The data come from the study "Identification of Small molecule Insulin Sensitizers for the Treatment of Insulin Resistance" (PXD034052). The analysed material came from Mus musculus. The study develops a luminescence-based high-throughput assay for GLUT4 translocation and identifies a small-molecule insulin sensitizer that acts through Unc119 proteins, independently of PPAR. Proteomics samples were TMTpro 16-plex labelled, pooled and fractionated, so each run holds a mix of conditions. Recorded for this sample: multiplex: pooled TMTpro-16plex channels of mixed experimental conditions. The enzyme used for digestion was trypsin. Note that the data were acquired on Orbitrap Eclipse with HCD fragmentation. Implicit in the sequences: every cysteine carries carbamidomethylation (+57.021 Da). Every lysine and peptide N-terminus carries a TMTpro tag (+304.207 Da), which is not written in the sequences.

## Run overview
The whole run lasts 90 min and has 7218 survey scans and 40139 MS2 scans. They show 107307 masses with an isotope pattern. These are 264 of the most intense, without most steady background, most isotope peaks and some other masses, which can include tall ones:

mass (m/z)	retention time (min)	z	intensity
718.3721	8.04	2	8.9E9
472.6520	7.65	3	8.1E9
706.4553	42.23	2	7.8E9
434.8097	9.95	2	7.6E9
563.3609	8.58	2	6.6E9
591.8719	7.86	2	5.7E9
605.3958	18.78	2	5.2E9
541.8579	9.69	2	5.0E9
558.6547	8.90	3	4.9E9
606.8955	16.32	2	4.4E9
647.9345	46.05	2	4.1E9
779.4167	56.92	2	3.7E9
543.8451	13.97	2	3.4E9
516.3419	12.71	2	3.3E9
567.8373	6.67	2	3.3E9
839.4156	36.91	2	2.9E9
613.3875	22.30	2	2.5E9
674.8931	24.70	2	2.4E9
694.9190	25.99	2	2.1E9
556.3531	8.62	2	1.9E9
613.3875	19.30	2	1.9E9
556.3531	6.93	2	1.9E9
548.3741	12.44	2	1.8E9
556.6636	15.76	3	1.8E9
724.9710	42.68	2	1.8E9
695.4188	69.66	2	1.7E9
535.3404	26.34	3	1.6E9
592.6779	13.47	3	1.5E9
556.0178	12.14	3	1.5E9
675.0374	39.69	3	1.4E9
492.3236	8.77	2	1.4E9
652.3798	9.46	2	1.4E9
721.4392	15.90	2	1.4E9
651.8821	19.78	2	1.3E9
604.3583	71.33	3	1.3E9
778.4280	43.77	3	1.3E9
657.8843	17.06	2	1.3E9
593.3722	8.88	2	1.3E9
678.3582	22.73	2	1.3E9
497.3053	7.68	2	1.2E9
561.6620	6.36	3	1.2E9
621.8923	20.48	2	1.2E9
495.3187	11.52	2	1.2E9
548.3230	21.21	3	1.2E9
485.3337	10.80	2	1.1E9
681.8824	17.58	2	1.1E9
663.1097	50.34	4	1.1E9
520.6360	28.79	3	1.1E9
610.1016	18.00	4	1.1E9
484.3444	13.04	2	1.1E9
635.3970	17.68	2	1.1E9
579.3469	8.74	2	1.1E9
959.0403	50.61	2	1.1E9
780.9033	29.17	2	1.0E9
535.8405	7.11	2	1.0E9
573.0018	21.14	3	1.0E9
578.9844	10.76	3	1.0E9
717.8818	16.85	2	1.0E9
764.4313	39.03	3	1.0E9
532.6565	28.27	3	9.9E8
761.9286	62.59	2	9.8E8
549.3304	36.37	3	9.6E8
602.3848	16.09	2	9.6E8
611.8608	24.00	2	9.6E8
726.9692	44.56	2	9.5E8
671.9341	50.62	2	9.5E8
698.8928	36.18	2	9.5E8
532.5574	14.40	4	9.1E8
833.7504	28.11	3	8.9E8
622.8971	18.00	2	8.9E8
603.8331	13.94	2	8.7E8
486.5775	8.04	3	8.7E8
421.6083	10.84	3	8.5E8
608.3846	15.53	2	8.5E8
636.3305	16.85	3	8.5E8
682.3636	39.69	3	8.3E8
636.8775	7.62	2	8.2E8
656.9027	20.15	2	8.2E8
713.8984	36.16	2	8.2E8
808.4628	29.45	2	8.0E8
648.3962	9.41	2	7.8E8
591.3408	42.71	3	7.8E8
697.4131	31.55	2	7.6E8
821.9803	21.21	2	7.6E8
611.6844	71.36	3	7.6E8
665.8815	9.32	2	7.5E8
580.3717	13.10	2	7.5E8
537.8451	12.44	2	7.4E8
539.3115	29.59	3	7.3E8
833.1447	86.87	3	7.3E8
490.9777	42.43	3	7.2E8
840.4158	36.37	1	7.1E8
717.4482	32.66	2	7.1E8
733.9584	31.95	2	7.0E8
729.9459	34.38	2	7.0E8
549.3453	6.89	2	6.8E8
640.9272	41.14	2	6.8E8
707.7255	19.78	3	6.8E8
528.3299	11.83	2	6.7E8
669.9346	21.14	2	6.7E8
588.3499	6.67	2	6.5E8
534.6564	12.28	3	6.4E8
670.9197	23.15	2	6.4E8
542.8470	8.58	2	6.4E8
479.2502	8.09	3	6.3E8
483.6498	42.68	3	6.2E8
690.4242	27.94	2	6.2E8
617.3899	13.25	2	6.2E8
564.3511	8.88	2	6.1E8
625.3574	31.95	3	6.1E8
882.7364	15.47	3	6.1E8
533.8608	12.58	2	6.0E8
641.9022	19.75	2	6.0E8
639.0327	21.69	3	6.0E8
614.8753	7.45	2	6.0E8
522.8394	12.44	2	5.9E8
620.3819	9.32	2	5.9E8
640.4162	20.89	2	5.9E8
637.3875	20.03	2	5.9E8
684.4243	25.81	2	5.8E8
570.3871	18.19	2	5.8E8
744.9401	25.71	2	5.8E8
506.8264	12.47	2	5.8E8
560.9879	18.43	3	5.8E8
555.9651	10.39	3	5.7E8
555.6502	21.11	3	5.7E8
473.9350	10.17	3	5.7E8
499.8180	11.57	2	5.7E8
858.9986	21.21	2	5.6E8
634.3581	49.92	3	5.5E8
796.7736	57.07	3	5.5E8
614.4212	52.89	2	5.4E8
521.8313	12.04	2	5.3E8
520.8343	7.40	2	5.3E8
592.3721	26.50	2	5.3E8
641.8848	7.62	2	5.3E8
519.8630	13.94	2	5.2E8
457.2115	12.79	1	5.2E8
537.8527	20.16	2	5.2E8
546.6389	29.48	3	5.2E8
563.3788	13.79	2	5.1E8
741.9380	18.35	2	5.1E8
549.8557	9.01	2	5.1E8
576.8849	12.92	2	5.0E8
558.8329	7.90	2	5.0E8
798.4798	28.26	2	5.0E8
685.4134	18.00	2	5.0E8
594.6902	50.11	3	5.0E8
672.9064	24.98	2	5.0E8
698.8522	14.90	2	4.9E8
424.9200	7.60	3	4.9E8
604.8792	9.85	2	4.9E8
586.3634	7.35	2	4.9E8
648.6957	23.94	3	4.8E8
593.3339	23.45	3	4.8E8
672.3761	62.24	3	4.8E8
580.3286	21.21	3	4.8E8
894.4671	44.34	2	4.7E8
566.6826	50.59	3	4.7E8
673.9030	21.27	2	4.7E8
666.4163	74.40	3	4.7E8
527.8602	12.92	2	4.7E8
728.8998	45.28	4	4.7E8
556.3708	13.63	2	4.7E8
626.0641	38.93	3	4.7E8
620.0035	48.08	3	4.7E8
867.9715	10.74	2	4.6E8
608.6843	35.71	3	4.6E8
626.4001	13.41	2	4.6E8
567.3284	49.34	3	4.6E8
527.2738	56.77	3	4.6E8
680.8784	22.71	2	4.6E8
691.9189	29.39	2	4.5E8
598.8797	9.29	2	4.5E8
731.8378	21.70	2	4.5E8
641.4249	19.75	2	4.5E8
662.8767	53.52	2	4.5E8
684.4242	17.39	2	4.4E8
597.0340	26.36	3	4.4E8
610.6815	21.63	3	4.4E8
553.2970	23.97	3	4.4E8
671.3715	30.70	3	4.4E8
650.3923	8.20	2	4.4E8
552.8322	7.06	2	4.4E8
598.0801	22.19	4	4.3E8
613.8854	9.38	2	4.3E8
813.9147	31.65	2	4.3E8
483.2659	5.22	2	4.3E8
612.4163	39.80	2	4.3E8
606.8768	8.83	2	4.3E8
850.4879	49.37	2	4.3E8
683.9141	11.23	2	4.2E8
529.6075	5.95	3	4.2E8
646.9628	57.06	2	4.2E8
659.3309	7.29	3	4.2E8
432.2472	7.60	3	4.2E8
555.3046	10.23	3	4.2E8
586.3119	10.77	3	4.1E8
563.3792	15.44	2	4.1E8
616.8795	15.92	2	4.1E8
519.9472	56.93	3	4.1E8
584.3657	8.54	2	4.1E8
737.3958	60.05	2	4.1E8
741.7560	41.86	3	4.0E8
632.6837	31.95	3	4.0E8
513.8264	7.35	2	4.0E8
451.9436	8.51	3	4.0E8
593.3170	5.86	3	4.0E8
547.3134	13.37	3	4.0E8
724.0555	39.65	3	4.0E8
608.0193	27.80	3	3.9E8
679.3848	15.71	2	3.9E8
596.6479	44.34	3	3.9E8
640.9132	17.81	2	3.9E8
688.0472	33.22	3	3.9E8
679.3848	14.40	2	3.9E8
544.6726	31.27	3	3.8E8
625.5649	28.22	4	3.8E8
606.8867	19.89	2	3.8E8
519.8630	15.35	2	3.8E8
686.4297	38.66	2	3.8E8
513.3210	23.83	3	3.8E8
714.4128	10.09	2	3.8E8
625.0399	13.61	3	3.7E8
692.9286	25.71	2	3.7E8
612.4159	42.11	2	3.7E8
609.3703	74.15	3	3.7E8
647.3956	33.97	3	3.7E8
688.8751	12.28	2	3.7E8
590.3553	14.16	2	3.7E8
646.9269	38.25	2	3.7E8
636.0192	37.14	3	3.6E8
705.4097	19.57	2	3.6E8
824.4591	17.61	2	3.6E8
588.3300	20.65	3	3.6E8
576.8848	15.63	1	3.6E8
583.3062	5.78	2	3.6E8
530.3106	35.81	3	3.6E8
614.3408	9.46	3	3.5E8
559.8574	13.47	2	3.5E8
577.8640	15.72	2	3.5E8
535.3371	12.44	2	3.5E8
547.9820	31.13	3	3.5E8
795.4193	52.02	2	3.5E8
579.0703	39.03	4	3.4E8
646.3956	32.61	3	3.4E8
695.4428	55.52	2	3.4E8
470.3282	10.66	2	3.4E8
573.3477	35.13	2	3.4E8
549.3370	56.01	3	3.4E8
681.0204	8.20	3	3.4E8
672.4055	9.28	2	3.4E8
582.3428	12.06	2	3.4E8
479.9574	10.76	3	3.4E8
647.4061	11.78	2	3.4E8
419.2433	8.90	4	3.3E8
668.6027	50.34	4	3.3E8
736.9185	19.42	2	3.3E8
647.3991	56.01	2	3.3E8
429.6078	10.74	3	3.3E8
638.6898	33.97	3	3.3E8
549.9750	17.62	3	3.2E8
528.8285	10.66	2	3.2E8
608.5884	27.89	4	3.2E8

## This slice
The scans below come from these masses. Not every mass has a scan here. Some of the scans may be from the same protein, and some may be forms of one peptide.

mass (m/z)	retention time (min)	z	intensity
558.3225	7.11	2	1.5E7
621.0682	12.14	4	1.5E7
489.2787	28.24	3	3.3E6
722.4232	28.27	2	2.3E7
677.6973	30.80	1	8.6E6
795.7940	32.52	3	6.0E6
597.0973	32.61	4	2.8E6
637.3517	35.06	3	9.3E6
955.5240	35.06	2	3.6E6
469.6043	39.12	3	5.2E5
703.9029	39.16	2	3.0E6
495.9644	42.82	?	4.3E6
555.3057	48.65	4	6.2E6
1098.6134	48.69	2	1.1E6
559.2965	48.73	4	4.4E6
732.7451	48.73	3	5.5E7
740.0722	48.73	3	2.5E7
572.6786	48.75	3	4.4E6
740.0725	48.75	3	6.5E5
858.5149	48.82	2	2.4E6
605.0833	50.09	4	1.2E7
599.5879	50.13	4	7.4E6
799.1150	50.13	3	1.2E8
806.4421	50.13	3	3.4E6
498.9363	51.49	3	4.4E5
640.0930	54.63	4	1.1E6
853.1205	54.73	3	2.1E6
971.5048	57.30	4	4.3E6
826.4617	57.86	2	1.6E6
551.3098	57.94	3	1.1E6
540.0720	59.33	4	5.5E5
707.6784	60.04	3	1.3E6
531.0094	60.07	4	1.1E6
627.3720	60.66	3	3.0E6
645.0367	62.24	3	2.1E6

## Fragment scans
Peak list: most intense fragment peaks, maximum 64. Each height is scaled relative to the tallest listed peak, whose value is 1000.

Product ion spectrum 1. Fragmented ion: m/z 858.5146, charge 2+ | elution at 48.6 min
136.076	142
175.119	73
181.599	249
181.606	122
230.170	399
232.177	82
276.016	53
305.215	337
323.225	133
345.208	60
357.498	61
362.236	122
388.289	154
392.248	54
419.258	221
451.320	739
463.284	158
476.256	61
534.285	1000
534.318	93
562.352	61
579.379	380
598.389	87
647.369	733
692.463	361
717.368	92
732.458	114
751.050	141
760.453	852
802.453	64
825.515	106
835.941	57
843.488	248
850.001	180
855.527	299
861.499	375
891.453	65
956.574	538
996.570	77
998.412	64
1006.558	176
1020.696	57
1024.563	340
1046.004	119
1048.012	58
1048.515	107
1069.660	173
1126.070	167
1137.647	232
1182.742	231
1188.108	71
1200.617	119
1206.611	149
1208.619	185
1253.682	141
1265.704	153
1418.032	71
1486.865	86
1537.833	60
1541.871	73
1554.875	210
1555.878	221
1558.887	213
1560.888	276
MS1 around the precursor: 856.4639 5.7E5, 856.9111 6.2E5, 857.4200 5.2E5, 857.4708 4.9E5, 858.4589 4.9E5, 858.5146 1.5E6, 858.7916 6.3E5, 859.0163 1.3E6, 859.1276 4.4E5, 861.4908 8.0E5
Peptide matches: {"NDLITYLQK": "99%"}
From: E3 ubiquitin-protein ligase HECTD1 (Hectd1, Q69ZR2)
Explained peaks:
m/z 136.076: imm. Y
m/z 305.215: tag ion
m/z 419.258: b1
m/z 451.320: y1
m/z 534.285: b2
m/z 562.352: y2-NH3
m/z 579.379: y2
m/z 647.369: b3
m/z 692.463: y3
m/z 732.458: a4
m/z 760.453: b4
m/z 843.488: b5-H2O
m/z 850.001: precursor-NH3^2
m/z 855.527: y4
m/z 861.499: b5
m/z 956.574: y5
m/z 996.570: a6
m/z 1006.558: b6-H2O
m/z 1024.563: b6
m/z 1069.660: y6
m/z 1137.647: b7
m/z 1182.742: y7
m/z 1265.704: b8

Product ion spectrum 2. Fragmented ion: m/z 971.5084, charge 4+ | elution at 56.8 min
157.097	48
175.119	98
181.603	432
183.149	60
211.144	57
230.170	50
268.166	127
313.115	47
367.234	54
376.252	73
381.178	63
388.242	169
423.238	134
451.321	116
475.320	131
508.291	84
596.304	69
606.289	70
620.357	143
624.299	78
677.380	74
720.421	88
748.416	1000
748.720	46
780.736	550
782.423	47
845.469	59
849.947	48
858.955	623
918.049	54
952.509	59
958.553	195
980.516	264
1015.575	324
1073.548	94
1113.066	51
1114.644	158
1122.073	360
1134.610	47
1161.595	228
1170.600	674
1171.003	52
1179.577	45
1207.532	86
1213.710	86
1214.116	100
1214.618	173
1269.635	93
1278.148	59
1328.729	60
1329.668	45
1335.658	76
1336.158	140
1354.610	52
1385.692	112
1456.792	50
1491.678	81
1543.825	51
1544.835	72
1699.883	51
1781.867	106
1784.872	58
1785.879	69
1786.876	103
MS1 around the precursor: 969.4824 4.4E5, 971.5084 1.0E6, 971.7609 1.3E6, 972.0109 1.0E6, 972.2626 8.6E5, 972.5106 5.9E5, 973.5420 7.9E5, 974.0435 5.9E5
Peptide matches: {"SLDGAPIGVVDQSPPGEGSVPGPGVISYTTIQDGRR": "99%"}
From: Band 4.1-like protein 2 (Epb41l2, O70318)
Explained peaks:
m/z 157.097: internal GV
m/z 175.119: y1
m/z 183.149: internal PI-CO
m/z 211.144: internal PI
m/z 268.166: internal PIG
m/z 367.234: internal PIGV
m/z 381.178: internal PPGE
m/z 388.242: y3
m/z 620.357: b3
m/z 677.380: b4
m/z 720.421: a5
m/z 748.416: b5
m/z 780.736: y23^3
m/z 845.469: b6
m/z 849.947: y16-H2O^2
m/z 858.955: y16^2
m/z 958.553: b7
m/z 980.516: y19^2
m/z 1015.575: b8
m/z 1073.548: y21^2
m/z 1113.066: y22-H2O^2
m/z 1114.644: b9
m/z 1122.073: y22^2
m/z 1161.595: y23-H2O^2
m/z 1170.600: y23^2
m/z 1179.577: y10-NH3
m/z 1213.710: b10
m/z 1214.116: y24^2
m/z 1214.618: y24^2 iso1
m/z 1269.635: y25-NH3^2
m/z 1278.148: y25^2
m/z 1328.729: b11
m/z 1335.658: y26^2
m/z 1336.158: y26^2 iso1
m/z 1456.792: b12
m/z 1543.825: b13
m/z 1544.835: b13 iso1
m/z 1699.883: y16-NH3

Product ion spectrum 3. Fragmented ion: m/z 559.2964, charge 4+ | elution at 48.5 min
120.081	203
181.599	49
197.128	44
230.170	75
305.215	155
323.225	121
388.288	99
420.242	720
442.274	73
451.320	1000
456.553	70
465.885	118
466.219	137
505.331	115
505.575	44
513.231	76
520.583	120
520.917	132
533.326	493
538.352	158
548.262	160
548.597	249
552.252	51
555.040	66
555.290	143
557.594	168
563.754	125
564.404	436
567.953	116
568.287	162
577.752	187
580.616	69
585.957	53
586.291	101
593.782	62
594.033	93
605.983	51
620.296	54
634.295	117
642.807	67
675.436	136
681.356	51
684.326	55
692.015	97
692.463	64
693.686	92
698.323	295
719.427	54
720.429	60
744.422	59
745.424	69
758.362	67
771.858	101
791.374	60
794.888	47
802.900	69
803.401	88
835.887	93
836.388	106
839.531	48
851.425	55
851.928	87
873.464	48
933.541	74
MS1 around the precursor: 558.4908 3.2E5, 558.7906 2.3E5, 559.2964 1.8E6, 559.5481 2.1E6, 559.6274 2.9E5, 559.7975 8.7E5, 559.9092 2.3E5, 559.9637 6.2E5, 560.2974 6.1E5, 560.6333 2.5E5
Peptide matches: {"DIPNENELQFQIK and a calcium ion in place of two protons (+37.947 Da), position not fixed by the fragments": "90%"}
From: AP-2 complex subunit beta (Ap2b1, Q9DBG3)
Explained peaks:
m/z 120.081: imm. F
m/z 305.215: tag ion
m/z 420.242: b1
m/z 451.320: y1
m/z 505.331: a2
m/z 533.326: b2
m/z 555.040: precursor-NH3^4
m/z 555.290: precursor-NH3^4 iso1
m/z 564.404: y2
m/z 675.436: y3-NH3
m/z 681.356: y8^2
m/z 692.463: y3
m/z 744.422: b4
m/z 802.900: y10^2
m/z 803.401: y10^2 iso1
m/z 839.531: y4
m/z 851.425: y11^2
m/z 851.928: y11^2 iso1
m/z 873.464: b5

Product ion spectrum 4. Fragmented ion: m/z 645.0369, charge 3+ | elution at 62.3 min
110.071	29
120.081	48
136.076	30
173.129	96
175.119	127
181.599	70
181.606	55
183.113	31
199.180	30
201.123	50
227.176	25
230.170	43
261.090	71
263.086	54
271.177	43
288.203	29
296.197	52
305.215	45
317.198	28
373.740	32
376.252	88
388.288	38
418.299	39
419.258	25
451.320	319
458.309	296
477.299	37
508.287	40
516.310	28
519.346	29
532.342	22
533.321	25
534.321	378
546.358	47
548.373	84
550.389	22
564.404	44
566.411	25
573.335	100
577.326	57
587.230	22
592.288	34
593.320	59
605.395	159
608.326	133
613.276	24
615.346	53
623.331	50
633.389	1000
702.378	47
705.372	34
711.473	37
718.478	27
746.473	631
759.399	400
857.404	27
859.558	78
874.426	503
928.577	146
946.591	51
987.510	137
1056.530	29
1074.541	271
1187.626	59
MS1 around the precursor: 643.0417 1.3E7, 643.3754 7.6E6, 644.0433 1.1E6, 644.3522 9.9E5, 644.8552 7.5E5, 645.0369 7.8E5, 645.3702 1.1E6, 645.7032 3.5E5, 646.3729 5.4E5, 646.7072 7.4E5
Peptide matches: {"ATGVLLSIDGEDGIIR": "99%"}
From: Transcription elongation factor SPT5 (Supt5h, O55201)
Explained peaks:
m/z 173.129: internal LS-CO
m/z 175.119: y1
m/z 183.113: internal LS-H2O
m/z 199.180: internal LL-CO
m/z 201.123: internal LS
m/z 227.176: internal LL
m/z 271.177: y2-NH3
m/z 288.203: y2
m/z 305.215: tag ion
m/z 376.252: b1
m/z 458.309: y4
m/z 477.299: b2
m/z 516.310: b3-H2O
m/z 534.321: b3
m/z 573.335: y5
m/z 605.395: a4
m/z 633.389: b4
m/z 702.378: y6
m/z 718.478: a5
m/z 746.473: b5
m/z 759.399: y7
m/z 857.404: y8-NH3
m/z 859.558: b6
m/z 874.426: y8
m/z 928.577: b7-H2O
m/z 946.591: b7
m/z 987.510: y9
m/z 1056.530: y10-H2O
m/z 1074.541: y10
m/z 1187.626: y11

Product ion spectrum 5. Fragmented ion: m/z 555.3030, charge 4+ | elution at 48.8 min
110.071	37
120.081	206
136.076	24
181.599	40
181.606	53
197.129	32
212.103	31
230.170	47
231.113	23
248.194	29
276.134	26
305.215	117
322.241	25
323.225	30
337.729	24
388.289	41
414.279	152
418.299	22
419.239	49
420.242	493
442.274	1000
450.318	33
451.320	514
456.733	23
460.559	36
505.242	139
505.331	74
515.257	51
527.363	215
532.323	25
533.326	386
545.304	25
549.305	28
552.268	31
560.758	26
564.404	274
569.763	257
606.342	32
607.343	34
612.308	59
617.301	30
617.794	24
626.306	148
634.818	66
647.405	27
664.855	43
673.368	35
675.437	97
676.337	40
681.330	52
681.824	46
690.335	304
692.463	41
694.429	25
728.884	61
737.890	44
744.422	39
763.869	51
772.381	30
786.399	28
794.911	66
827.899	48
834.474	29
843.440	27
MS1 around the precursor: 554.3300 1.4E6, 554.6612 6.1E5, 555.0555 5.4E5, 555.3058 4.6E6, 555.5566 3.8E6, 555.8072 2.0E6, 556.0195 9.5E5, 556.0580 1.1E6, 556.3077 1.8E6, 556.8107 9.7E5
Against scan 3, this peptide measures about 15.97 Da lighter. Recurring here: that scan's b1, b2, b4, y1, y2 and y3. Moved by the same mass, divided by the ion's charge: that scan's y10^2 to 794.911, y11^2 to 843.440.
Peptide matches: {"DIPNENELQFQIK, carrying a sodium ion in place of a proton (+21.982 Da) at an undetermined site": "90%"}
From: AP-2 complex subunit beta (Ap2b1, Q9DBG3)
Explained peaks:
m/z 120.081: imm. F
m/z 305.215: tag ion
m/z 420.242: b1
m/z 451.320: y1
m/z 505.331: a2
m/z 532.323: y6-NH3^2
m/z 533.326: b2
m/z 564.404: y2
m/z 675.437: y3-NH3
m/z 692.463: y3
m/z 728.884: y9-H2O^2
m/z 737.890: y9^2
m/z 744.422: b4
m/z 786.399: y10-NH3^2
m/z 794.911: y10^2
m/z 843.440: y11^2

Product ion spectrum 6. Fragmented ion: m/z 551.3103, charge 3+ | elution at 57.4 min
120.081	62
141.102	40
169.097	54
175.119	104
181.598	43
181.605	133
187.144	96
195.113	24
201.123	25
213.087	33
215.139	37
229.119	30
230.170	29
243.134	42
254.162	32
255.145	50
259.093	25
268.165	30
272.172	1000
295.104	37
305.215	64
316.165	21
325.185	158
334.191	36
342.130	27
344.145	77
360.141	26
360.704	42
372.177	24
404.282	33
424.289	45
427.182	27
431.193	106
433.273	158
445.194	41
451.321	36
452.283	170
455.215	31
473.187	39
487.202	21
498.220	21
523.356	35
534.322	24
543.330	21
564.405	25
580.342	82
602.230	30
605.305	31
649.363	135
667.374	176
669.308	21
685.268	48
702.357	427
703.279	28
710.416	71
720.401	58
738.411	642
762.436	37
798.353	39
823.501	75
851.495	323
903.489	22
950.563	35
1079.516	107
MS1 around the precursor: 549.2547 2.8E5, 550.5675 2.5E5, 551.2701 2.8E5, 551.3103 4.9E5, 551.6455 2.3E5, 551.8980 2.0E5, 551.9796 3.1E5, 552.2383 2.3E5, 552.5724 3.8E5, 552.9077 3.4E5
Peptide matches: {"QFSALVPAFDPR": "99%"}
From: E3 ubiquitin-protein ligase HECTD1 (Hectd1, Q69ZR2)
Explained peaks:
m/z 120.081: imm. F
m/z 141.102: internal PA-CO
m/z 169.097: internal PA
m/z 175.119: y1
m/z 213.087: internal DP
m/z 254.162: y2-H2O
m/z 255.145: y2-NH3
m/z 268.165: internal VPA
m/z 272.172: y2
m/z 305.215: tag ion
m/z 316.165: internal PAF
m/z 431.193: internal PAFD
m/z 433.273: b1
m/z 580.342: b2
m/z 605.305: y5
m/z 649.363: b3-H2O
m/z 667.374: b3
m/z 702.357: y6
m/z 710.416: a4
m/z 720.401: b4-H2O
m/z 738.411: b4
m/z 823.501: a5
m/z 851.495: b5
m/z 950.563: b6

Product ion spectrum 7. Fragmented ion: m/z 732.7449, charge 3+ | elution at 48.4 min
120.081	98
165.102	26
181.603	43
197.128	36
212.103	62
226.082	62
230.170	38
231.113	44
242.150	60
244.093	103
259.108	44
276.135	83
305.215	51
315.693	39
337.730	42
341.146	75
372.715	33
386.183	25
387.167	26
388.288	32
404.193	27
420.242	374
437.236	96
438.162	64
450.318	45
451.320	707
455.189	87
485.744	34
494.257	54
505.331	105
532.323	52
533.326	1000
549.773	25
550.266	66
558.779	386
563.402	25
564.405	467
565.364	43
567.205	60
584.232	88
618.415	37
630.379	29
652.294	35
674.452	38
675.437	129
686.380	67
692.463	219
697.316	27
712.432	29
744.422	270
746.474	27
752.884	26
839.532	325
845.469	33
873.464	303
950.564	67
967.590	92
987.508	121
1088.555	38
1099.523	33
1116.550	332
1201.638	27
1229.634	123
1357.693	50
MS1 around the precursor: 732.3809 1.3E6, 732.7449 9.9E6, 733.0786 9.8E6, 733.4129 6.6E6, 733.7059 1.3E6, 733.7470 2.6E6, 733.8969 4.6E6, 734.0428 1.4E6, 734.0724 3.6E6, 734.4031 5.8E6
Relative to scan 5, the neutral mass is about 21.97 Da lighter. The peaks in common include scan 5's b1, b2, b4, y1, y2 and y3.
Peptide matches: {"DIPNENELQFQIK": "99%"}
From: AP-2 complex subunit beta (Ap2b1, Q9DBG3)
Explained peaks:
m/z 120.081: imm. F
m/z 212.103: internal PN
m/z 226.082: internal NE-H2O
m/z 242.150: internal LQ
m/z 244.093: internal NE
m/z 276.135: internal QF
m/z 305.215: tag ion
m/z 341.146: internal PNE
m/z 404.193: internal QFQ
m/z 420.242: b1
m/z 451.320: y1
m/z 455.189: internal PNEN
m/z 505.331: a2
m/z 532.323: y6-NH3^2
m/z 533.326: b2
m/z 564.405: y2
m/z 584.232: internal PNENE
m/z 630.379: b3
m/z 674.452: y3-H2O
m/z 675.437: y3-NH3
m/z 692.463: y3
m/z 697.316: internal PNENEL
m/z 744.422: b4
m/z 839.532: y4
m/z 845.469: a5
m/z 873.464: b5
m/z 950.564: y5-NH3
m/z 967.590: y5
m/z 987.508: b6
m/z 1088.555: a7
m/z 1099.523: b7-NH3
m/z 1116.550: b7
m/z 1201.638: a8
m/z 1229.634: b8
m/z 1357.693: b9

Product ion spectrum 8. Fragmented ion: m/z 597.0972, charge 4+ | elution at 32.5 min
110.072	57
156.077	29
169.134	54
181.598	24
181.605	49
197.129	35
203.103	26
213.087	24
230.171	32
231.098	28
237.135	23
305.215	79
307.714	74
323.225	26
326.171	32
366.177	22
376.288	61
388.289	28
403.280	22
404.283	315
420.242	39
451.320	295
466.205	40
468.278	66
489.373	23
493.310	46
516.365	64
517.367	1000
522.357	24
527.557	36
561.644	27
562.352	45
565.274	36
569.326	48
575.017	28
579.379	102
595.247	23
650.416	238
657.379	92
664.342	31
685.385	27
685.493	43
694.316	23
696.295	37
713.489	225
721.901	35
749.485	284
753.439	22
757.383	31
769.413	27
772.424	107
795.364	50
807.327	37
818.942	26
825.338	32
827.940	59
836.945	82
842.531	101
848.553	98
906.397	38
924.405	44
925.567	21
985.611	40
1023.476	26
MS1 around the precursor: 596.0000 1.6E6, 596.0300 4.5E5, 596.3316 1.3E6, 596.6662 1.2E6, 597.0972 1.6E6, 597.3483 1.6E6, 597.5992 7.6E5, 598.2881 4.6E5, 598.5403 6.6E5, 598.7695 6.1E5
Peptide matches: {"VLPVETEAQEHVVAQK": "99%"}
From: Band 4.1-like protein 2 (Epb41l2, O70318)
Explained peaks:
m/z 110.072: imm. H
m/z 169.134: internal PV-CO
m/z 197.129: internal PV
m/z 203.103: internal ET-CO
m/z 213.087: internal ET-H2O
m/z 231.098: internal ET
m/z 237.135: internal HV
m/z 305.215: tag ion
m/z 326.171: internal PVE
m/z 366.177: internal EHV
m/z 376.288: a1
m/z 404.283: b1
m/z 451.320: y1
m/z 466.205: internal AQEH
m/z 489.373: a2
m/z 493.310: y6^2
m/z 517.367: b2
m/z 562.352: y2-NH3
m/z 579.379: y2
m/z 650.416: y3
m/z 657.379: y9^2
m/z 685.493: a4
m/z 713.489: b4
m/z 721.901: y10^2
m/z 749.485: y4
m/z 769.413: b11^2
m/z 772.424: y11^2
m/z 818.942: b12^2
m/z 827.940: y12-H2O^2
m/z 836.945: y12^2
m/z 842.531: b5
m/z 848.553: y5
m/z 925.567: b6-H2O
m/z 985.611: y6

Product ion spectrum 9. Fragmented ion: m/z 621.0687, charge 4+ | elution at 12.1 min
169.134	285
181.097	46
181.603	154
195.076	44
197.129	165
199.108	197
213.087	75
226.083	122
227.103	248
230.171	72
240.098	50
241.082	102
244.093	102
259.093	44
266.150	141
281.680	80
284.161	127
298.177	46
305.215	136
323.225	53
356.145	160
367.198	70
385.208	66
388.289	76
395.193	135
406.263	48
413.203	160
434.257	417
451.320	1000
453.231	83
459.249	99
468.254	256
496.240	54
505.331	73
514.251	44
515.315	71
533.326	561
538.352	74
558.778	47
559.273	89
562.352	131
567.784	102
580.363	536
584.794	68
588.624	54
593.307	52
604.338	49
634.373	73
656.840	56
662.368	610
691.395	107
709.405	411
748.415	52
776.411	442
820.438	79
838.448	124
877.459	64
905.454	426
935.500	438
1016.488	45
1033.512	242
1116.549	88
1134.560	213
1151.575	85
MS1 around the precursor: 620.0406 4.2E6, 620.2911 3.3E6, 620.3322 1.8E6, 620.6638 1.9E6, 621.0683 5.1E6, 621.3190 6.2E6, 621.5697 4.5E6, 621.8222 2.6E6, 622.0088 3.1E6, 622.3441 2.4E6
Peptide matches: {"EVENEQTPVSEPEEEK": "99%"}
From: Band 4.1-like protein 2 (Epb41l2, O70318)
Explained peaks:
m/z 169.134: internal PV-CO
m/z 181.097: internal TP-H2O
m/z 197.129: internal PV
m/z 199.108: internal TP
m/z 226.083: internal EN-H2O
m/z 227.103: internal EP
m/z 241.082: internal EE-H2O
m/z 244.093: internal EN
m/z 259.093: internal EE
m/z 266.150: internal PVS-H2O
m/z 281.680: y2-H2O^2
m/z 284.161: internal PVS
m/z 298.177: internal TPV
m/z 305.215: tag ion
m/z 356.145: internal EPE
m/z 385.208: internal TPVS
m/z 406.263: a1
m/z 413.203: internal PVSE
m/z 434.257: b1
m/z 451.320: y1
m/z 459.249: y5-H2O^2
m/z 468.254: y5^2
m/z 505.331: a2
m/z 515.315: b2-H2O
m/z 533.326: b2
m/z 562.352: y2-H2O
m/z 567.784: y7-NH3^2
m/z 580.363: y2
m/z 634.373: a3
m/z 662.368: b3
m/z 691.395: y3-H2O
m/z 709.405: y3
m/z 748.415: a4
m/z 776.411: b4
m/z 820.438: y4-H2O
m/z 838.448: y4
m/z 877.459: a5
m/z 905.454: b5
m/z 935.500: y5
m/z 1016.488: b6-NH3
m/z 1033.512: b6
m/z 1116.549: b7-H2O
m/z 1134.560: b7
m/z 1151.575: y7

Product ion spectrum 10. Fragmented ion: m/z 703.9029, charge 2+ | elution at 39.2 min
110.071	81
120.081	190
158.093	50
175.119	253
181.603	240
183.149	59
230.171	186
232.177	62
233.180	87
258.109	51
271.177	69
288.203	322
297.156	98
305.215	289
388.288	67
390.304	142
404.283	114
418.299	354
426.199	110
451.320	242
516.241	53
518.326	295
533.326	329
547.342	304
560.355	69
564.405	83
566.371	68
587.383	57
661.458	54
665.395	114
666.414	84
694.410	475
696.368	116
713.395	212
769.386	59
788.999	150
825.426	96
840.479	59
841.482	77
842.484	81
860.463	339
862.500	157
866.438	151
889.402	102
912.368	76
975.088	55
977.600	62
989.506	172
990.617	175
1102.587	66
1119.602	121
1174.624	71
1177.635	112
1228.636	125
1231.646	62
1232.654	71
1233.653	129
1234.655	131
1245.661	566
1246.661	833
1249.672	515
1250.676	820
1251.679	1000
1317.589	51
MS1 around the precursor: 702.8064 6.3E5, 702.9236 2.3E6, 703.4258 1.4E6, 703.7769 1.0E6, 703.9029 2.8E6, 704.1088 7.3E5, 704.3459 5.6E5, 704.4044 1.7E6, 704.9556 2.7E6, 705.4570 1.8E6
Peptide matches: {"LEFPAQELR": "99%"}
From: Transcription elongation factor SPT5 (Supt5h, O55201)
Explained peaks:
m/z 120.081: imm. F
m/z 158.093: y1-NH3
m/z 175.119: y1
m/z 271.177: y2-NH3
m/z 288.203: y2
m/z 297.156: internal PAQ
m/z 305.215: tag ion
m/z 390.304: a1
m/z 418.299: b1
m/z 426.199: internal PAQE
m/z 547.342: b2
m/z 666.414: a3
m/z 694.410: b3
m/z 696.368: y6-NH3
m/z 713.395: y6
m/z 860.463: y7
m/z 862.500: b5
m/z 989.506: y8
m/z 1119.602: b7

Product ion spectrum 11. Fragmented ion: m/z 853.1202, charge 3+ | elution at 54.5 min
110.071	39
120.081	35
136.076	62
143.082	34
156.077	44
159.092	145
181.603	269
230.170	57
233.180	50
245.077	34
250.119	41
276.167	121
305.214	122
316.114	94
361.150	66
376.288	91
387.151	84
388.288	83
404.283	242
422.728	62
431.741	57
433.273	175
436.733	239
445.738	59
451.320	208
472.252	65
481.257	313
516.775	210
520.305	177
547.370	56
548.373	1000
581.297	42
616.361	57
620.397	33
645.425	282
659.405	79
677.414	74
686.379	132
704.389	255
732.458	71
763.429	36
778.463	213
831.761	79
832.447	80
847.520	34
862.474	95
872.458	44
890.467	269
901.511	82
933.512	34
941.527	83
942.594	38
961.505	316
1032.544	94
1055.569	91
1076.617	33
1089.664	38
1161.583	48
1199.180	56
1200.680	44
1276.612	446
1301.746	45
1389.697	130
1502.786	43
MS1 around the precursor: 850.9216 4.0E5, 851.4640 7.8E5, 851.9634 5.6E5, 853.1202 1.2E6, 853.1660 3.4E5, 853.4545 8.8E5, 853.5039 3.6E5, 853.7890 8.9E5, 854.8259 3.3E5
Peptide matches: {"QSPSWAAEDIINYTEPK": "99%"}
From: E3 ubiquitin-protein ligase HECTD1 (Hectd1, Q69ZR2)
Explained peaks:
m/z 136.076: imm. Y
m/z 143.082: internal AA
m/z 159.092: imm. W
m/z 245.077: internal ED
m/z 305.214: tag ion
m/z 316.114: internal AED
m/z 387.151: internal AAED
m/z 433.273: b1
m/z 451.320: y1
m/z 520.305: b2
m/z 548.373: y2
m/z 659.405: y3-H2O
m/z 677.414: y3
m/z 686.379: b4-H2O
m/z 704.389: b4
m/z 778.463: y4
m/z 862.474: a5
m/z 872.458: b5-H2O
m/z 890.467: b5
m/z 933.512: a6
m/z 941.527: y5
m/z 961.505: b6
m/z 1032.544: b7
m/z 1055.569: y6
m/z 1161.583: b8
m/z 1276.612: b9
m/z 1389.697: b10
m/z 1502.786: b11

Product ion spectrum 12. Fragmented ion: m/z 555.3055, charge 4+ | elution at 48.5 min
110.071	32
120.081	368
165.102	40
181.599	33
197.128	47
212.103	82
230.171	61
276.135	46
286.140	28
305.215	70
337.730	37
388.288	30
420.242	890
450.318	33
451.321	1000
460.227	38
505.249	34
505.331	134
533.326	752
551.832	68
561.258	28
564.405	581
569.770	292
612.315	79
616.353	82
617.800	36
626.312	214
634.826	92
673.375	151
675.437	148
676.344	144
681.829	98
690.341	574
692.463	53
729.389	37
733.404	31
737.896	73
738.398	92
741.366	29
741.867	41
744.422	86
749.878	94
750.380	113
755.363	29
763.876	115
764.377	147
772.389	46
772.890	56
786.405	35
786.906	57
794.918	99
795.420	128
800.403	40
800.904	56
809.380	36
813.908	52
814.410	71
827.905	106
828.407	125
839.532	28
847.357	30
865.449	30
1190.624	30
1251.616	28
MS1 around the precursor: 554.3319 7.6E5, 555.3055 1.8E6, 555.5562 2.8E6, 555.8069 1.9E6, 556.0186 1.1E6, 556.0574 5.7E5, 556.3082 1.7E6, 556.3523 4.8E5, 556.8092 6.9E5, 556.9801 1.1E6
The same precursor as scan 5 and at about the same time. A modification may sit on another residue here, which would move the fragments between the two sites. Recurring here: scan 5's b1, b2, b4, y1, y2, y3, y9^2 and y10^2.
Peptide matches: {"DIPNENELQFQIK with a sodium ion in place of a proton (+21.982 Da); the site is not settled": "90%"}
From: AP-2 complex subunit beta (Ap2b1, Q9DBG3)
Explained peaks:
m/z 120.081: imm. F
m/z 212.103: internal PN
m/z 276.135: internal QF
m/z 305.215: tag ion
m/z 420.242: b1
m/z 451.321: y1
m/z 505.331: a2
m/z 533.326: b2
m/z 564.405: y2
m/z 616.353: y7^2
m/z 673.375: y8^2
m/z 675.437: y3-NH3
m/z 692.463: y3
m/z 729.389: y9-NH3^2
m/z 737.896: y9^2
m/z 738.398: y9^2 iso1
m/z 744.422: b4
m/z 786.405: y10-NH3^2
m/z 786.906: y10-NH3^2 iso1
m/z 794.918: y10^2
m/z 795.420: y10^2 iso1
m/z 839.532: y4
m/z 1251.616: b8

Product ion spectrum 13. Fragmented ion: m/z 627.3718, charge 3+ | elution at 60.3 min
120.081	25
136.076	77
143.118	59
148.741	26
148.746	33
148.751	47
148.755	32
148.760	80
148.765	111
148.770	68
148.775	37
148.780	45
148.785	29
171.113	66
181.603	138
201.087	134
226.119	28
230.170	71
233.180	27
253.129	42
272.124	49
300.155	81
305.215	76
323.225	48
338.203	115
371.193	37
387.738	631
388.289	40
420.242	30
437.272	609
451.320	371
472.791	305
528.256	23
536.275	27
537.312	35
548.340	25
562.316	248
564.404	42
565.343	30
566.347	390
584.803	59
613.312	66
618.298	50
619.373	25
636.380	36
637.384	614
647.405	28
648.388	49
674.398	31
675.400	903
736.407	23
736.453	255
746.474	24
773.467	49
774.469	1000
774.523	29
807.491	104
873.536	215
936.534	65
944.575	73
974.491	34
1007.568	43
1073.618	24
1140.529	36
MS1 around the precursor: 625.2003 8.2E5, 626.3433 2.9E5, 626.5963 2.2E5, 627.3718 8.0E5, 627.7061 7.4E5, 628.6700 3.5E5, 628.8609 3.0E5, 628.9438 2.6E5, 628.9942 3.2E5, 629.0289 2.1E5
Peptide matches: {"DAALVVAEAVADK": "99%"}
From: Ran GTPase-activating protein 1 (Rangap1, P46061)
Explained peaks:
m/z 143.118: internal VA-CO
m/z 171.113: internal VA
m/z 201.087: internal AE
m/z 272.124: internal AEA
m/z 300.155: internal VAE
m/z 305.215: tag ion
m/z 371.193: internal VAEA
m/z 420.242: b1
m/z 451.320: y1
m/z 548.340: y2-H2O
m/z 562.316: b3
m/z 566.347: y2
m/z 619.373: y3-H2O
m/z 637.384: y3
m/z 647.405: a4
m/z 675.400: b4
m/z 736.453: y4
m/z 746.474: a5
m/z 774.469: b5
m/z 807.491: y5
m/z 873.536: b6
m/z 936.534: y6
m/z 944.575: b7
m/z 1007.568: y7
m/z 1073.618: b8

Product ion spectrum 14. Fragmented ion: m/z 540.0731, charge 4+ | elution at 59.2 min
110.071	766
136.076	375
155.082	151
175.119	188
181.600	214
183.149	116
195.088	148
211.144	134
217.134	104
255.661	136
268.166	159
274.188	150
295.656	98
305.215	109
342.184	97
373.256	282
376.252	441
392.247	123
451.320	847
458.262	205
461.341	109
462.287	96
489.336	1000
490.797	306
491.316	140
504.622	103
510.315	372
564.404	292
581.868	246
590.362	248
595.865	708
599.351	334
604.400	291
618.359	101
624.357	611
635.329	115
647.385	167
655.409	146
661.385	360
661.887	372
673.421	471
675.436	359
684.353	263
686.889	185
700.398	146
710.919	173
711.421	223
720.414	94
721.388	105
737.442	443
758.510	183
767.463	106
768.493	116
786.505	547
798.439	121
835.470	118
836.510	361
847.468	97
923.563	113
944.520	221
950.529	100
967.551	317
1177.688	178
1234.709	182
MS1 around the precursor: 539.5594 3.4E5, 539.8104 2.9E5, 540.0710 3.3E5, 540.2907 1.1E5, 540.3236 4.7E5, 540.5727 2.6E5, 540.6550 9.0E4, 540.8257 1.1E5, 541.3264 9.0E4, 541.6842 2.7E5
Peptide matches: {"AIPSLHGPLMVLNHVVR": "99%"}
From: Ran GTPase-activating protein 1 (Rangap1, P46061)
Explained peaks:
m/z 110.071: imm. H
m/z 155.082: internal GP
m/z 175.119: y1
m/z 183.149: internal IP-CO
m/z 195.088: internal HG
m/z 211.144: internal IP
m/z 255.661: y4^2
m/z 268.166: internal GPL
m/z 274.188: y2
m/z 305.215: tag ion
m/z 342.184: internal PLM
m/z 373.256: y3
m/z 376.252: b1
m/z 461.341: a2
m/z 462.287: b6^2
m/z 489.336: b2
m/z 490.797: b7^2
m/z 510.315: y4
m/z 595.865: b9^2
m/z 624.357: y5
m/z 655.409: b4-H2O
m/z 661.385: b10^2
m/z 661.887: b10^2 iso1
m/z 673.421: b4
m/z 710.919: b11^2
m/z 711.421: b11^2 iso1
m/z 720.414: y6-NH3
m/z 737.442: y6
m/z 758.510: a5
m/z 767.463: b12^2
m/z 768.493: b5-H2O
m/z 786.505: b5
m/z 836.510: y7
m/z 923.563: b6
m/z 950.529: y8-NH3
m/z 967.551: y8
m/z 1177.688: y10
m/z 1234.709: y11

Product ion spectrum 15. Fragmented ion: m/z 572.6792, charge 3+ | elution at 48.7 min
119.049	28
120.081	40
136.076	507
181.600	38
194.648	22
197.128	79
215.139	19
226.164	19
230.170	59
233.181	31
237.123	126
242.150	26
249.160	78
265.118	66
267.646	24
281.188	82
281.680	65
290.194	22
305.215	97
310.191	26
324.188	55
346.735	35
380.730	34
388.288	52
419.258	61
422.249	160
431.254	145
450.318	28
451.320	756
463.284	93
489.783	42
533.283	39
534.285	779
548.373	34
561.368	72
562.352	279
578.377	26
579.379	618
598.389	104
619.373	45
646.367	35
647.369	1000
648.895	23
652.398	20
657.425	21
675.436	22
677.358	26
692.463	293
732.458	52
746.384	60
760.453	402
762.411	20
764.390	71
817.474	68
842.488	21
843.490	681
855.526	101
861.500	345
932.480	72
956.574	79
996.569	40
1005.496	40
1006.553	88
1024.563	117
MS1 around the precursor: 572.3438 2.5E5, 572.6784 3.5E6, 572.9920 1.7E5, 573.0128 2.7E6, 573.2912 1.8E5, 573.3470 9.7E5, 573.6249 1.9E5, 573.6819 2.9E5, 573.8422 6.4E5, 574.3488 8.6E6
The same neutral mass as scan 1, in a different charge state and at about the same time. The peaks in common include that scan's b4, b5, b6, y1, y2, y3, y4 and y5.
Peptide matches: {"NDLITYLQK": "99%"}
From: E3 ubiquitin-protein ligase HECTD1 (Hectd1, Q69ZR2)
Explained peaks:
m/z 136.076: imm. Y
m/z 197.128: internal IT-H2O
m/z 215.139: internal IT
m/z 226.164: y1^2
m/z 237.123: internal TY-CO
m/z 242.150: internal LQ
m/z 265.118: internal TY
m/z 281.680: y2-NH3^2
m/z 290.194: y2^2
m/z 305.215: tag ion
m/z 346.735: y3^2
m/z 419.258: b1
m/z 451.320: y1
m/z 534.285: b2
m/z 561.368: y2-H2O
m/z 562.352: y2-NH3
m/z 579.379: y2
m/z 619.373: a3
m/z 647.369: b3
m/z 675.436: y3-NH3
m/z 692.463: y3
m/z 732.458: a4
m/z 760.453: b4
m/z 843.490: b5-H2O
m/z 855.526: y4
m/z 861.500: b5
m/z 956.574: y5
m/z 996.569: a6
m/z 1006.553: b6-H2O
m/z 1024.563: b6

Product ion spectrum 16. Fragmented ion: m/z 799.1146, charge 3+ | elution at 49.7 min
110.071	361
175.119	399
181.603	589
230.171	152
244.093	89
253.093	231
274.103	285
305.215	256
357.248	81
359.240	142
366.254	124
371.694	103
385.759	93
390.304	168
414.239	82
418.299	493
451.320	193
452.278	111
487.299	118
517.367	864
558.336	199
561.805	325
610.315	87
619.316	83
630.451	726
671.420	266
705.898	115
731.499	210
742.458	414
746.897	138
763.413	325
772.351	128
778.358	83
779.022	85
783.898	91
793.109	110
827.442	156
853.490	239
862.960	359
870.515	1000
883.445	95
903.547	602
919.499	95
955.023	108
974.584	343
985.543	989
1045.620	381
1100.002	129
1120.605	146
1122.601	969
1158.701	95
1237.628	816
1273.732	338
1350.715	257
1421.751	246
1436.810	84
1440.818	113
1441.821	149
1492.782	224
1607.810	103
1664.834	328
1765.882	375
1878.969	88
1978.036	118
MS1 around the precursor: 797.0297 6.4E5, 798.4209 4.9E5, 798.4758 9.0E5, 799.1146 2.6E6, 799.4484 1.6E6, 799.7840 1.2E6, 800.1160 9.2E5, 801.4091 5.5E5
Peptide matches: {"IVITGDAALDHDQALAQAIR": "99%"}
From: Band 4.1-like protein 2 (Epb41l2, O70318)
Explained peaks:
m/z 110.071: imm. H
m/z 175.119: y1
m/z 244.093: internal DQ
m/z 253.093: internal DH
m/z 274.103: internal TGD
m/z 305.215: tag ion
m/z 359.240: y3
m/z 390.304: a1
m/z 418.299: b1
m/z 487.299: y4
m/z 517.367: b2
m/z 558.336: y5
m/z 561.805: y10^2
m/z 610.315: y11-H2O^2
m/z 619.316: y11^2
m/z 630.451: b3
m/z 671.420: y6
m/z 705.898: b11^2
m/z 731.499: b4
m/z 742.458: y7
m/z 746.897: y14^2
m/z 763.413: b12^2
m/z 793.109: precursor-H2O^3
m/z 827.442: b13^2
m/z 853.490: y8-NH3
m/z 862.960: b14^2
m/z 870.515: y8
m/z 883.445: y17^2
m/z 903.547: b6
m/z 919.499: b15^2
m/z 955.023: b16^2
m/z 974.584: b7
m/z 985.543: y9
m/z 1045.620: b8
m/z 1122.601: y10
m/z 1158.701: b9
m/z 1237.628: y11
m/z 1273.732: b10
m/z 1350.715: y12
m/z 1421.751: y13
m/z 1492.782: y14
m/z 1607.810: y15
m/z 1664.834: y16
m/z 1765.882: y17
m/z 1878.969: y18
m/z 1978.036: y19

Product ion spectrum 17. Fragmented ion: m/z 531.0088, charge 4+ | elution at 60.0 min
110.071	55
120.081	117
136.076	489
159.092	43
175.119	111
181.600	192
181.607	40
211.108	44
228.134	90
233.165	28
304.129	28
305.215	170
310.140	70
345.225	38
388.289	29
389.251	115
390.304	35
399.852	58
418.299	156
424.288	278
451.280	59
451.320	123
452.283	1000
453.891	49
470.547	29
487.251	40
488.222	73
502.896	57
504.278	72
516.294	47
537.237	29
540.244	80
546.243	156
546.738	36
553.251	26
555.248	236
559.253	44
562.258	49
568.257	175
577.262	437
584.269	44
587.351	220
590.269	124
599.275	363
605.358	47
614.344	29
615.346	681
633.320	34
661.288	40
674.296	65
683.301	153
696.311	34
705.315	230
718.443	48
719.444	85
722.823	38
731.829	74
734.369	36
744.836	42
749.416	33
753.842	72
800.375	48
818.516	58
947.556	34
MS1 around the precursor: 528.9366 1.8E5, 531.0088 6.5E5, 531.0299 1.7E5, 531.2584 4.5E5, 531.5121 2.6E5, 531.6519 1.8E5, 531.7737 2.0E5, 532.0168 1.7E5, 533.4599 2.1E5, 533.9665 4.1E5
Peptide matches: {"FYPPDPSQLTEDITR with a calcium ion in place of two protons (+37.947 Da) (unlocalised)": "90%"}
From: Band 4.1-like protein 2 (Epb41l2, O70318)
Explained peaks:
m/z 120.081: imm. F
m/z 136.076: imm. Y
m/z 175.119: y1
m/z 305.215: tag ion
m/z 389.251: y3
m/z 424.288: a1
m/z 452.283: b1
m/z 487.251: y4-NH3
m/z 504.278: y4
m/z 587.351: a2
m/z 615.346: b2
m/z 633.320: y5
m/z 696.311: y12-H2O^2
m/z 705.315: y12^2
m/z 734.369: y6
m/z 744.836: y13-H2O^2
m/z 753.842: y13^2

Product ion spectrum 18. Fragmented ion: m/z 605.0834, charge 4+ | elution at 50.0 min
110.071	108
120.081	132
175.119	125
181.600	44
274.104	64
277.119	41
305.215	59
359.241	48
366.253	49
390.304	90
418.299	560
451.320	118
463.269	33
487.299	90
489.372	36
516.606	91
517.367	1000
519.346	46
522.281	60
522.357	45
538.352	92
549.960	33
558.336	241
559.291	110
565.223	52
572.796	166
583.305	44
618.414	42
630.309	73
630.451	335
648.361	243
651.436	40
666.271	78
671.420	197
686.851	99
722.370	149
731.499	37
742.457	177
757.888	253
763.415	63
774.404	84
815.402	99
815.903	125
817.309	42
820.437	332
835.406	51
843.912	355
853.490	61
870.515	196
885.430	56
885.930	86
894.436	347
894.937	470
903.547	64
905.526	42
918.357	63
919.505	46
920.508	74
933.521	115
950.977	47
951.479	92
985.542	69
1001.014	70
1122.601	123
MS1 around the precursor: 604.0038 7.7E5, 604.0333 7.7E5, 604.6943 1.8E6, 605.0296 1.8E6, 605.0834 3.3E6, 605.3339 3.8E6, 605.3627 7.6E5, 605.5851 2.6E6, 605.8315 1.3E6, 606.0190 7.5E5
Against scan 16, the neutral mass is about 21.98 Da heavier. Recurring here: scan 16's y3, y4, y5, y6, y7, y8, y9 and y10. Shifted by that mass, divided by the ion's charge: that scan's b12^2 to 774.404, y11^2 to 630.309, y14^2 to 757.888, y17^2 to 894.436.
Peptide matches: {"IVITGDAALDHDQALAQAIR and a sodium ion in place of a proton (+21.982 Da), position not fixed by the fragments": "90%"}
From: Band 4.1-like protein 2 (Epb41l2, O70318)
Explained peaks:
m/z 110.071: imm. H
m/z 175.119: y1
m/z 274.104: internal TGD
m/z 305.215: tag ion
m/z 359.241: y3
m/z 390.304: a1
m/z 418.299: b1
m/z 487.299: y4
m/z 489.372: a2
m/z 517.367: b2
m/z 558.336: y5
m/z 630.309: y11^2
m/z 630.451: b3
m/z 671.420: y6
m/z 686.851: y12^2
m/z 722.370: y13^2
m/z 731.499: b4
m/z 742.457: y7
m/z 757.888: y14^2
m/z 774.404: b12^2
m/z 815.402: y15^2
m/z 815.903: y15^2 iso1
m/z 835.406: y16-NH3^2
m/z 843.912: y16^2
m/z 853.490: y8-NH3
m/z 870.515: y8
m/z 885.430: y17-H2O^2
m/z 885.930: y17-NH3^2
m/z 894.436: y17^2
m/z 894.937: y17^2 iso1
m/z 903.547: b6
m/z 950.977: y18^2
m/z 951.479: y18^2 iso1
m/z 985.542: y9
m/z 1122.601: y10

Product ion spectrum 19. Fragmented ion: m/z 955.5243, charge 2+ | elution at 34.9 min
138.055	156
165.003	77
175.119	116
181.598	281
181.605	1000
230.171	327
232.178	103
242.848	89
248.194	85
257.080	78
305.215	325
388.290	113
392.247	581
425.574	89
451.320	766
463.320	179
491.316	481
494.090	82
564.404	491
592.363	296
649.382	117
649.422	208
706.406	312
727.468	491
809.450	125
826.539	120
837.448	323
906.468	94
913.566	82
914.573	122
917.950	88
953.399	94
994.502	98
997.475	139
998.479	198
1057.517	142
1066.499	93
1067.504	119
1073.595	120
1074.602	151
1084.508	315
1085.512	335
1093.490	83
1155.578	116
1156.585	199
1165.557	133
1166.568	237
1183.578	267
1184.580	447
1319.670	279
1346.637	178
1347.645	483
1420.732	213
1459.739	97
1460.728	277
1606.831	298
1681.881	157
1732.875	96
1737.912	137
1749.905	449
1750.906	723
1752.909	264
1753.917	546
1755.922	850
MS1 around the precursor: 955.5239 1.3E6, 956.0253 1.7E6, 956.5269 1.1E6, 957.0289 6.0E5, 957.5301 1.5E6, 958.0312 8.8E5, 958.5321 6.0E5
Peptide matches: {"SVTGGMCSVYLK": "99%"}
From: Transcription elongation factor SPT5 (Supt5h, O55201)
Explained peaks:
m/z 305.215: tag ion
m/z 392.247: b1
m/z 451.320: y1
m/z 463.320: a2
m/z 491.316: b2
m/z 564.404: y2
m/z 592.363: b3
m/z 649.382: b4
m/z 706.406: b5
m/z 727.468: y3
m/z 809.450: a6
m/z 826.539: y4
m/z 837.448: b6
m/z 913.566: y5
m/z 997.475: b7
m/z 1066.499: b8-H2O
m/z 1067.504: b8-H2O iso1
m/z 1073.595: y6
m/z 1074.602: y6 iso1
m/z 1084.508: b8
m/z 1085.512: b8 iso1
m/z 1155.578: a9
m/z 1165.557: b9-H2O
m/z 1183.578: b9
m/z 1346.637: b10
m/z 1459.739: b11

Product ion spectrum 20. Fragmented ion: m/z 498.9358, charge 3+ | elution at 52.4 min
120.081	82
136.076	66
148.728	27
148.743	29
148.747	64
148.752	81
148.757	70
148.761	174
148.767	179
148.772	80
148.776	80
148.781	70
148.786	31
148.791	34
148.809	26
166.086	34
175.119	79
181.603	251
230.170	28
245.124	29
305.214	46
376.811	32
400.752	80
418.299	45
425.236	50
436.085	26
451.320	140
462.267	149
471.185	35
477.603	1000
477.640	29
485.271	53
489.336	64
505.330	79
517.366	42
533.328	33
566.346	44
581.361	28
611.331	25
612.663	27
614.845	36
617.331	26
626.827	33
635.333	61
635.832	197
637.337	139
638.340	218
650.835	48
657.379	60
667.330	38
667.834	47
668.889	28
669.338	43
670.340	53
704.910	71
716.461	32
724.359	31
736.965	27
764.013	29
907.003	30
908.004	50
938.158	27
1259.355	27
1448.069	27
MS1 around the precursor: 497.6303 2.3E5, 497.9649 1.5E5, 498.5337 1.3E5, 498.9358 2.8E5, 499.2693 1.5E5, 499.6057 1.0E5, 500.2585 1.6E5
Peptide matches: unassigned

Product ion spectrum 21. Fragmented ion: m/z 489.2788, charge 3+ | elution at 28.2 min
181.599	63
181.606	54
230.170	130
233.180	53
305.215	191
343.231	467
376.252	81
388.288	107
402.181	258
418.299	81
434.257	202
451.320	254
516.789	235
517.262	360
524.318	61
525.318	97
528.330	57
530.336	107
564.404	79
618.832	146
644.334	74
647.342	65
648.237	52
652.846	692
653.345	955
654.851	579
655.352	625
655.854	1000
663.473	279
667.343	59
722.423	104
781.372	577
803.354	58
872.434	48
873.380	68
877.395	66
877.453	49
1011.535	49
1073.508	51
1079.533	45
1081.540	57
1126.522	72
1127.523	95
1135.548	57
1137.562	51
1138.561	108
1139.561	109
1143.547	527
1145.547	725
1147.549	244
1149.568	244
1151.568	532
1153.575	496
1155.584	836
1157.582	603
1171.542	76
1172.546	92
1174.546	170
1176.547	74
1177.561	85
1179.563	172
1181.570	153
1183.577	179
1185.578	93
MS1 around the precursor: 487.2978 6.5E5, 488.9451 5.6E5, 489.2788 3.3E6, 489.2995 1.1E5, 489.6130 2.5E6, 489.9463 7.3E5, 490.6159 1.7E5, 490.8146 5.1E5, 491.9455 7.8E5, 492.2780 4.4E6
Peptide matches: {"EMTDVLK with a sodium ion in place of a proton (+21.982 Da); the site is not settled": "40%", "other": "60%"}
From: Transcription elongation factor SPT5 (Supt5h, O55201), if the peptide is right
Explained peaks:
m/z 305.215: tag ion
m/z 434.257: b1
m/z 451.320: y1
m/z 516.789: y6^2
m/z 564.404: y2
m/z 663.473: y3
m/z 803.354: b4

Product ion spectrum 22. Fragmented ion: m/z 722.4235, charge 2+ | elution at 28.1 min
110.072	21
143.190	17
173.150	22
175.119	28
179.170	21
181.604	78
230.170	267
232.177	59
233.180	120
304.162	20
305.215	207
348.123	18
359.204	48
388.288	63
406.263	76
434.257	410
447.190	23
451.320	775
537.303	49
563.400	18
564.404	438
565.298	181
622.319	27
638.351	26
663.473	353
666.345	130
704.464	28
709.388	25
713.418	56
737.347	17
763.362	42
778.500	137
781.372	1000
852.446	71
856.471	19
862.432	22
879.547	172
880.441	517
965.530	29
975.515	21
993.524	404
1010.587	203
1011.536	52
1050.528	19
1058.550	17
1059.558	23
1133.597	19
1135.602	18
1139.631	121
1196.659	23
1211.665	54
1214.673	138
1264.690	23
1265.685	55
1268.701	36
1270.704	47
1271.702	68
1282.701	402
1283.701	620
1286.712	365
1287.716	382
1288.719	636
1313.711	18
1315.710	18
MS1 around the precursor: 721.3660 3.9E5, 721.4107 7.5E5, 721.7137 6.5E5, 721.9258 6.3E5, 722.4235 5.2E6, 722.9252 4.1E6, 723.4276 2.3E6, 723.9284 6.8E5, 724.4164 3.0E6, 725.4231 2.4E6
Peptide matches: {"EMTDVLK": "98%"}
From: Transcription elongation factor SPT5 (Supt5h, O55201)
Explained peaks:
m/z 305.215: tag ion
m/z 348.123: internal MTD
m/z 406.263: a1
m/z 434.257: b1
m/z 447.190: internal MTDV
m/z 451.320: y1
m/z 537.303: a2
m/z 564.404: y2
m/z 565.298: b2
m/z 638.351: a3
m/z 663.473: y3
m/z 666.345: b3
m/z 713.418: precursor-H2O^2
m/z 763.362: b4-H2O
m/z 778.500: y4
m/z 781.372: b4
m/z 852.446: a5
m/z 862.432: b5-H2O
m/z 879.547: y5
m/z 880.441: b5
m/z 965.530: a6
m/z 975.515: b6-H2O
m/z 993.524: b6
m/z 1010.587: y6

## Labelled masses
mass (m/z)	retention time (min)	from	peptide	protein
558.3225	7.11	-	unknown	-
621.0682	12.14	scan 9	EVENEQTPVSEPEEEK	Epb41l2
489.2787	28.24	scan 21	EMTDVLK + a sodium ion in place of a proton (+21.982 Da) (site open) (only a guess)	Supt5h, if the peptide is right
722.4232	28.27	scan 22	EMTDVLK	Supt5h
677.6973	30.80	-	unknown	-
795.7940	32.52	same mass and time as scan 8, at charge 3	VLPVETEAQEHVVAQK	Epb41l2
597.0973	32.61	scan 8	VLPVETEAQEHVVAQK	Epb41l2
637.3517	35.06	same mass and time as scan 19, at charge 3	SVTGGMCSVYLK	Supt5h
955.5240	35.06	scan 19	SVTGGMCSVYLK	Supt5h
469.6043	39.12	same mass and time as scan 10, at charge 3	LEFPAQELR	Supt5h
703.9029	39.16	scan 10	LEFPAQELR	Supt5h
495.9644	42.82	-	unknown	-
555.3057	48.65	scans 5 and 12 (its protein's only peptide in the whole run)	DIPNENELQFQIK with a sodium ion in place of a proton (+21.982 Da) (unlocalised)	Ap2b1 (rests on one peptide)
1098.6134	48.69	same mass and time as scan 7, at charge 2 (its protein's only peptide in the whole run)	DIPNENELQFQIK	Ap2b1 (rests on one peptide)
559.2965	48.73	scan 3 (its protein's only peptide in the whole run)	DIPNENELQFQIK plus a calcium ion in place of two protons (+37.947 Da), site not determined	Ap2b1 (rests on one peptide)
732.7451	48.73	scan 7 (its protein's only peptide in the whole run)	DIPNENELQFQIK	Ap2b1 (rests on one peptide)
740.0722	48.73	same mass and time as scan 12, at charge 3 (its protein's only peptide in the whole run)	DIPNENELQFQIK, carrying a sodium ion in place of a proton (+21.982 Da) at an undetermined site	Ap2b1 (rests on one peptide)
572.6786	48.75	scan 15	NDLITYLQK	Hectd1
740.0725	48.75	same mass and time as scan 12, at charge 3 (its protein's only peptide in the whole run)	DIPNENELQFQIK with a sodium ion in place of a proton (+21.982 Da); the site is not settled	Ap2b1 (rests on one peptide)
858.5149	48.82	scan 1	NDLITYLQK	Hectd1
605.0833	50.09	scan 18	IVITGDAALDHDQALAQAIR, carrying a sodium ion in place of a proton (+21.982 Da) at an undetermined site	Epb41l2
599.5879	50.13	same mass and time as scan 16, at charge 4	IVITGDAALDHDQALAQAIR	Epb41l2
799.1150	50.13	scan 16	IVITGDAALDHDQALAQAIR	Epb41l2
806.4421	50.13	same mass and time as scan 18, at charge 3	IVITGDAALDHDQALAQAIR and a sodium ion in place of a proton (+21.982 Da), position not fixed by the fragments	Epb41l2
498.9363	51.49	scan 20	unknown	-
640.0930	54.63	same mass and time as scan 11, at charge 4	QSPSWAAEDIINYTEPK	Hectd1
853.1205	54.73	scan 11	QSPSWAAEDIINYTEPK	Hectd1
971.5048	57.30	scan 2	SLDGAPIGVVDQSPPGEGSVPGPGVISYTTIQDGRR	Epb41l2
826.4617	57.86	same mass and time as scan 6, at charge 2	QFSALVPAFDPR	Hectd1
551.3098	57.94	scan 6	QFSALVPAFDPR	Hectd1
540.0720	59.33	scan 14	AIPSLHGPLMVLNHVVR	Rangap1
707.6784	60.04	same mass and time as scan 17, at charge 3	FYPPDPSQLTEDITR plus a calcium ion in place of two protons (+37.947 Da), site not determined	Epb41l2
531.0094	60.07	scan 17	FYPPDPSQLTEDITR + a calcium ion in place of two protons (+37.947 Da) (site open)	Epb41l2
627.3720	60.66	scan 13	DAALVVAEAVADK	Rangap1
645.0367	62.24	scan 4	ATGVLLSIDGEDGIIR	Supt5h

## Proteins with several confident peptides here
- Scans 1, 6, 11 and 15: 3 peptides of E3 ubiquitin-protein ligase HECTD1 (Hectd1, Q69ZR2). These scans cover residues 1775-1786, 1916-1924 and 2502-2518 of its 2618 residues.
- Scans 2, 8, 9, 16, 17 and 18: 5 peptides of Band 4.1-like protein 2 (Epb41l2, O70318). These scans cover residues 29-44, 289-303, 543-578, 790-805 and 941-960 of its 988 residues.
- Scans 4, 10, 19 and 22: 4 peptides of Transcription elongation factor SPT5 (Supt5h, O55201). These scans cover residues 257-263, 459-467, 1000-1011 and 1045-1060 of its 1082 residues. Scan 21 may belong here too.
- Scans 13 and 14: 2 peptides of Ran GTPase-activating protein 1 (Rangap1, P46061). These scans cover residues 308-320 and 533-549 of its 589 residues.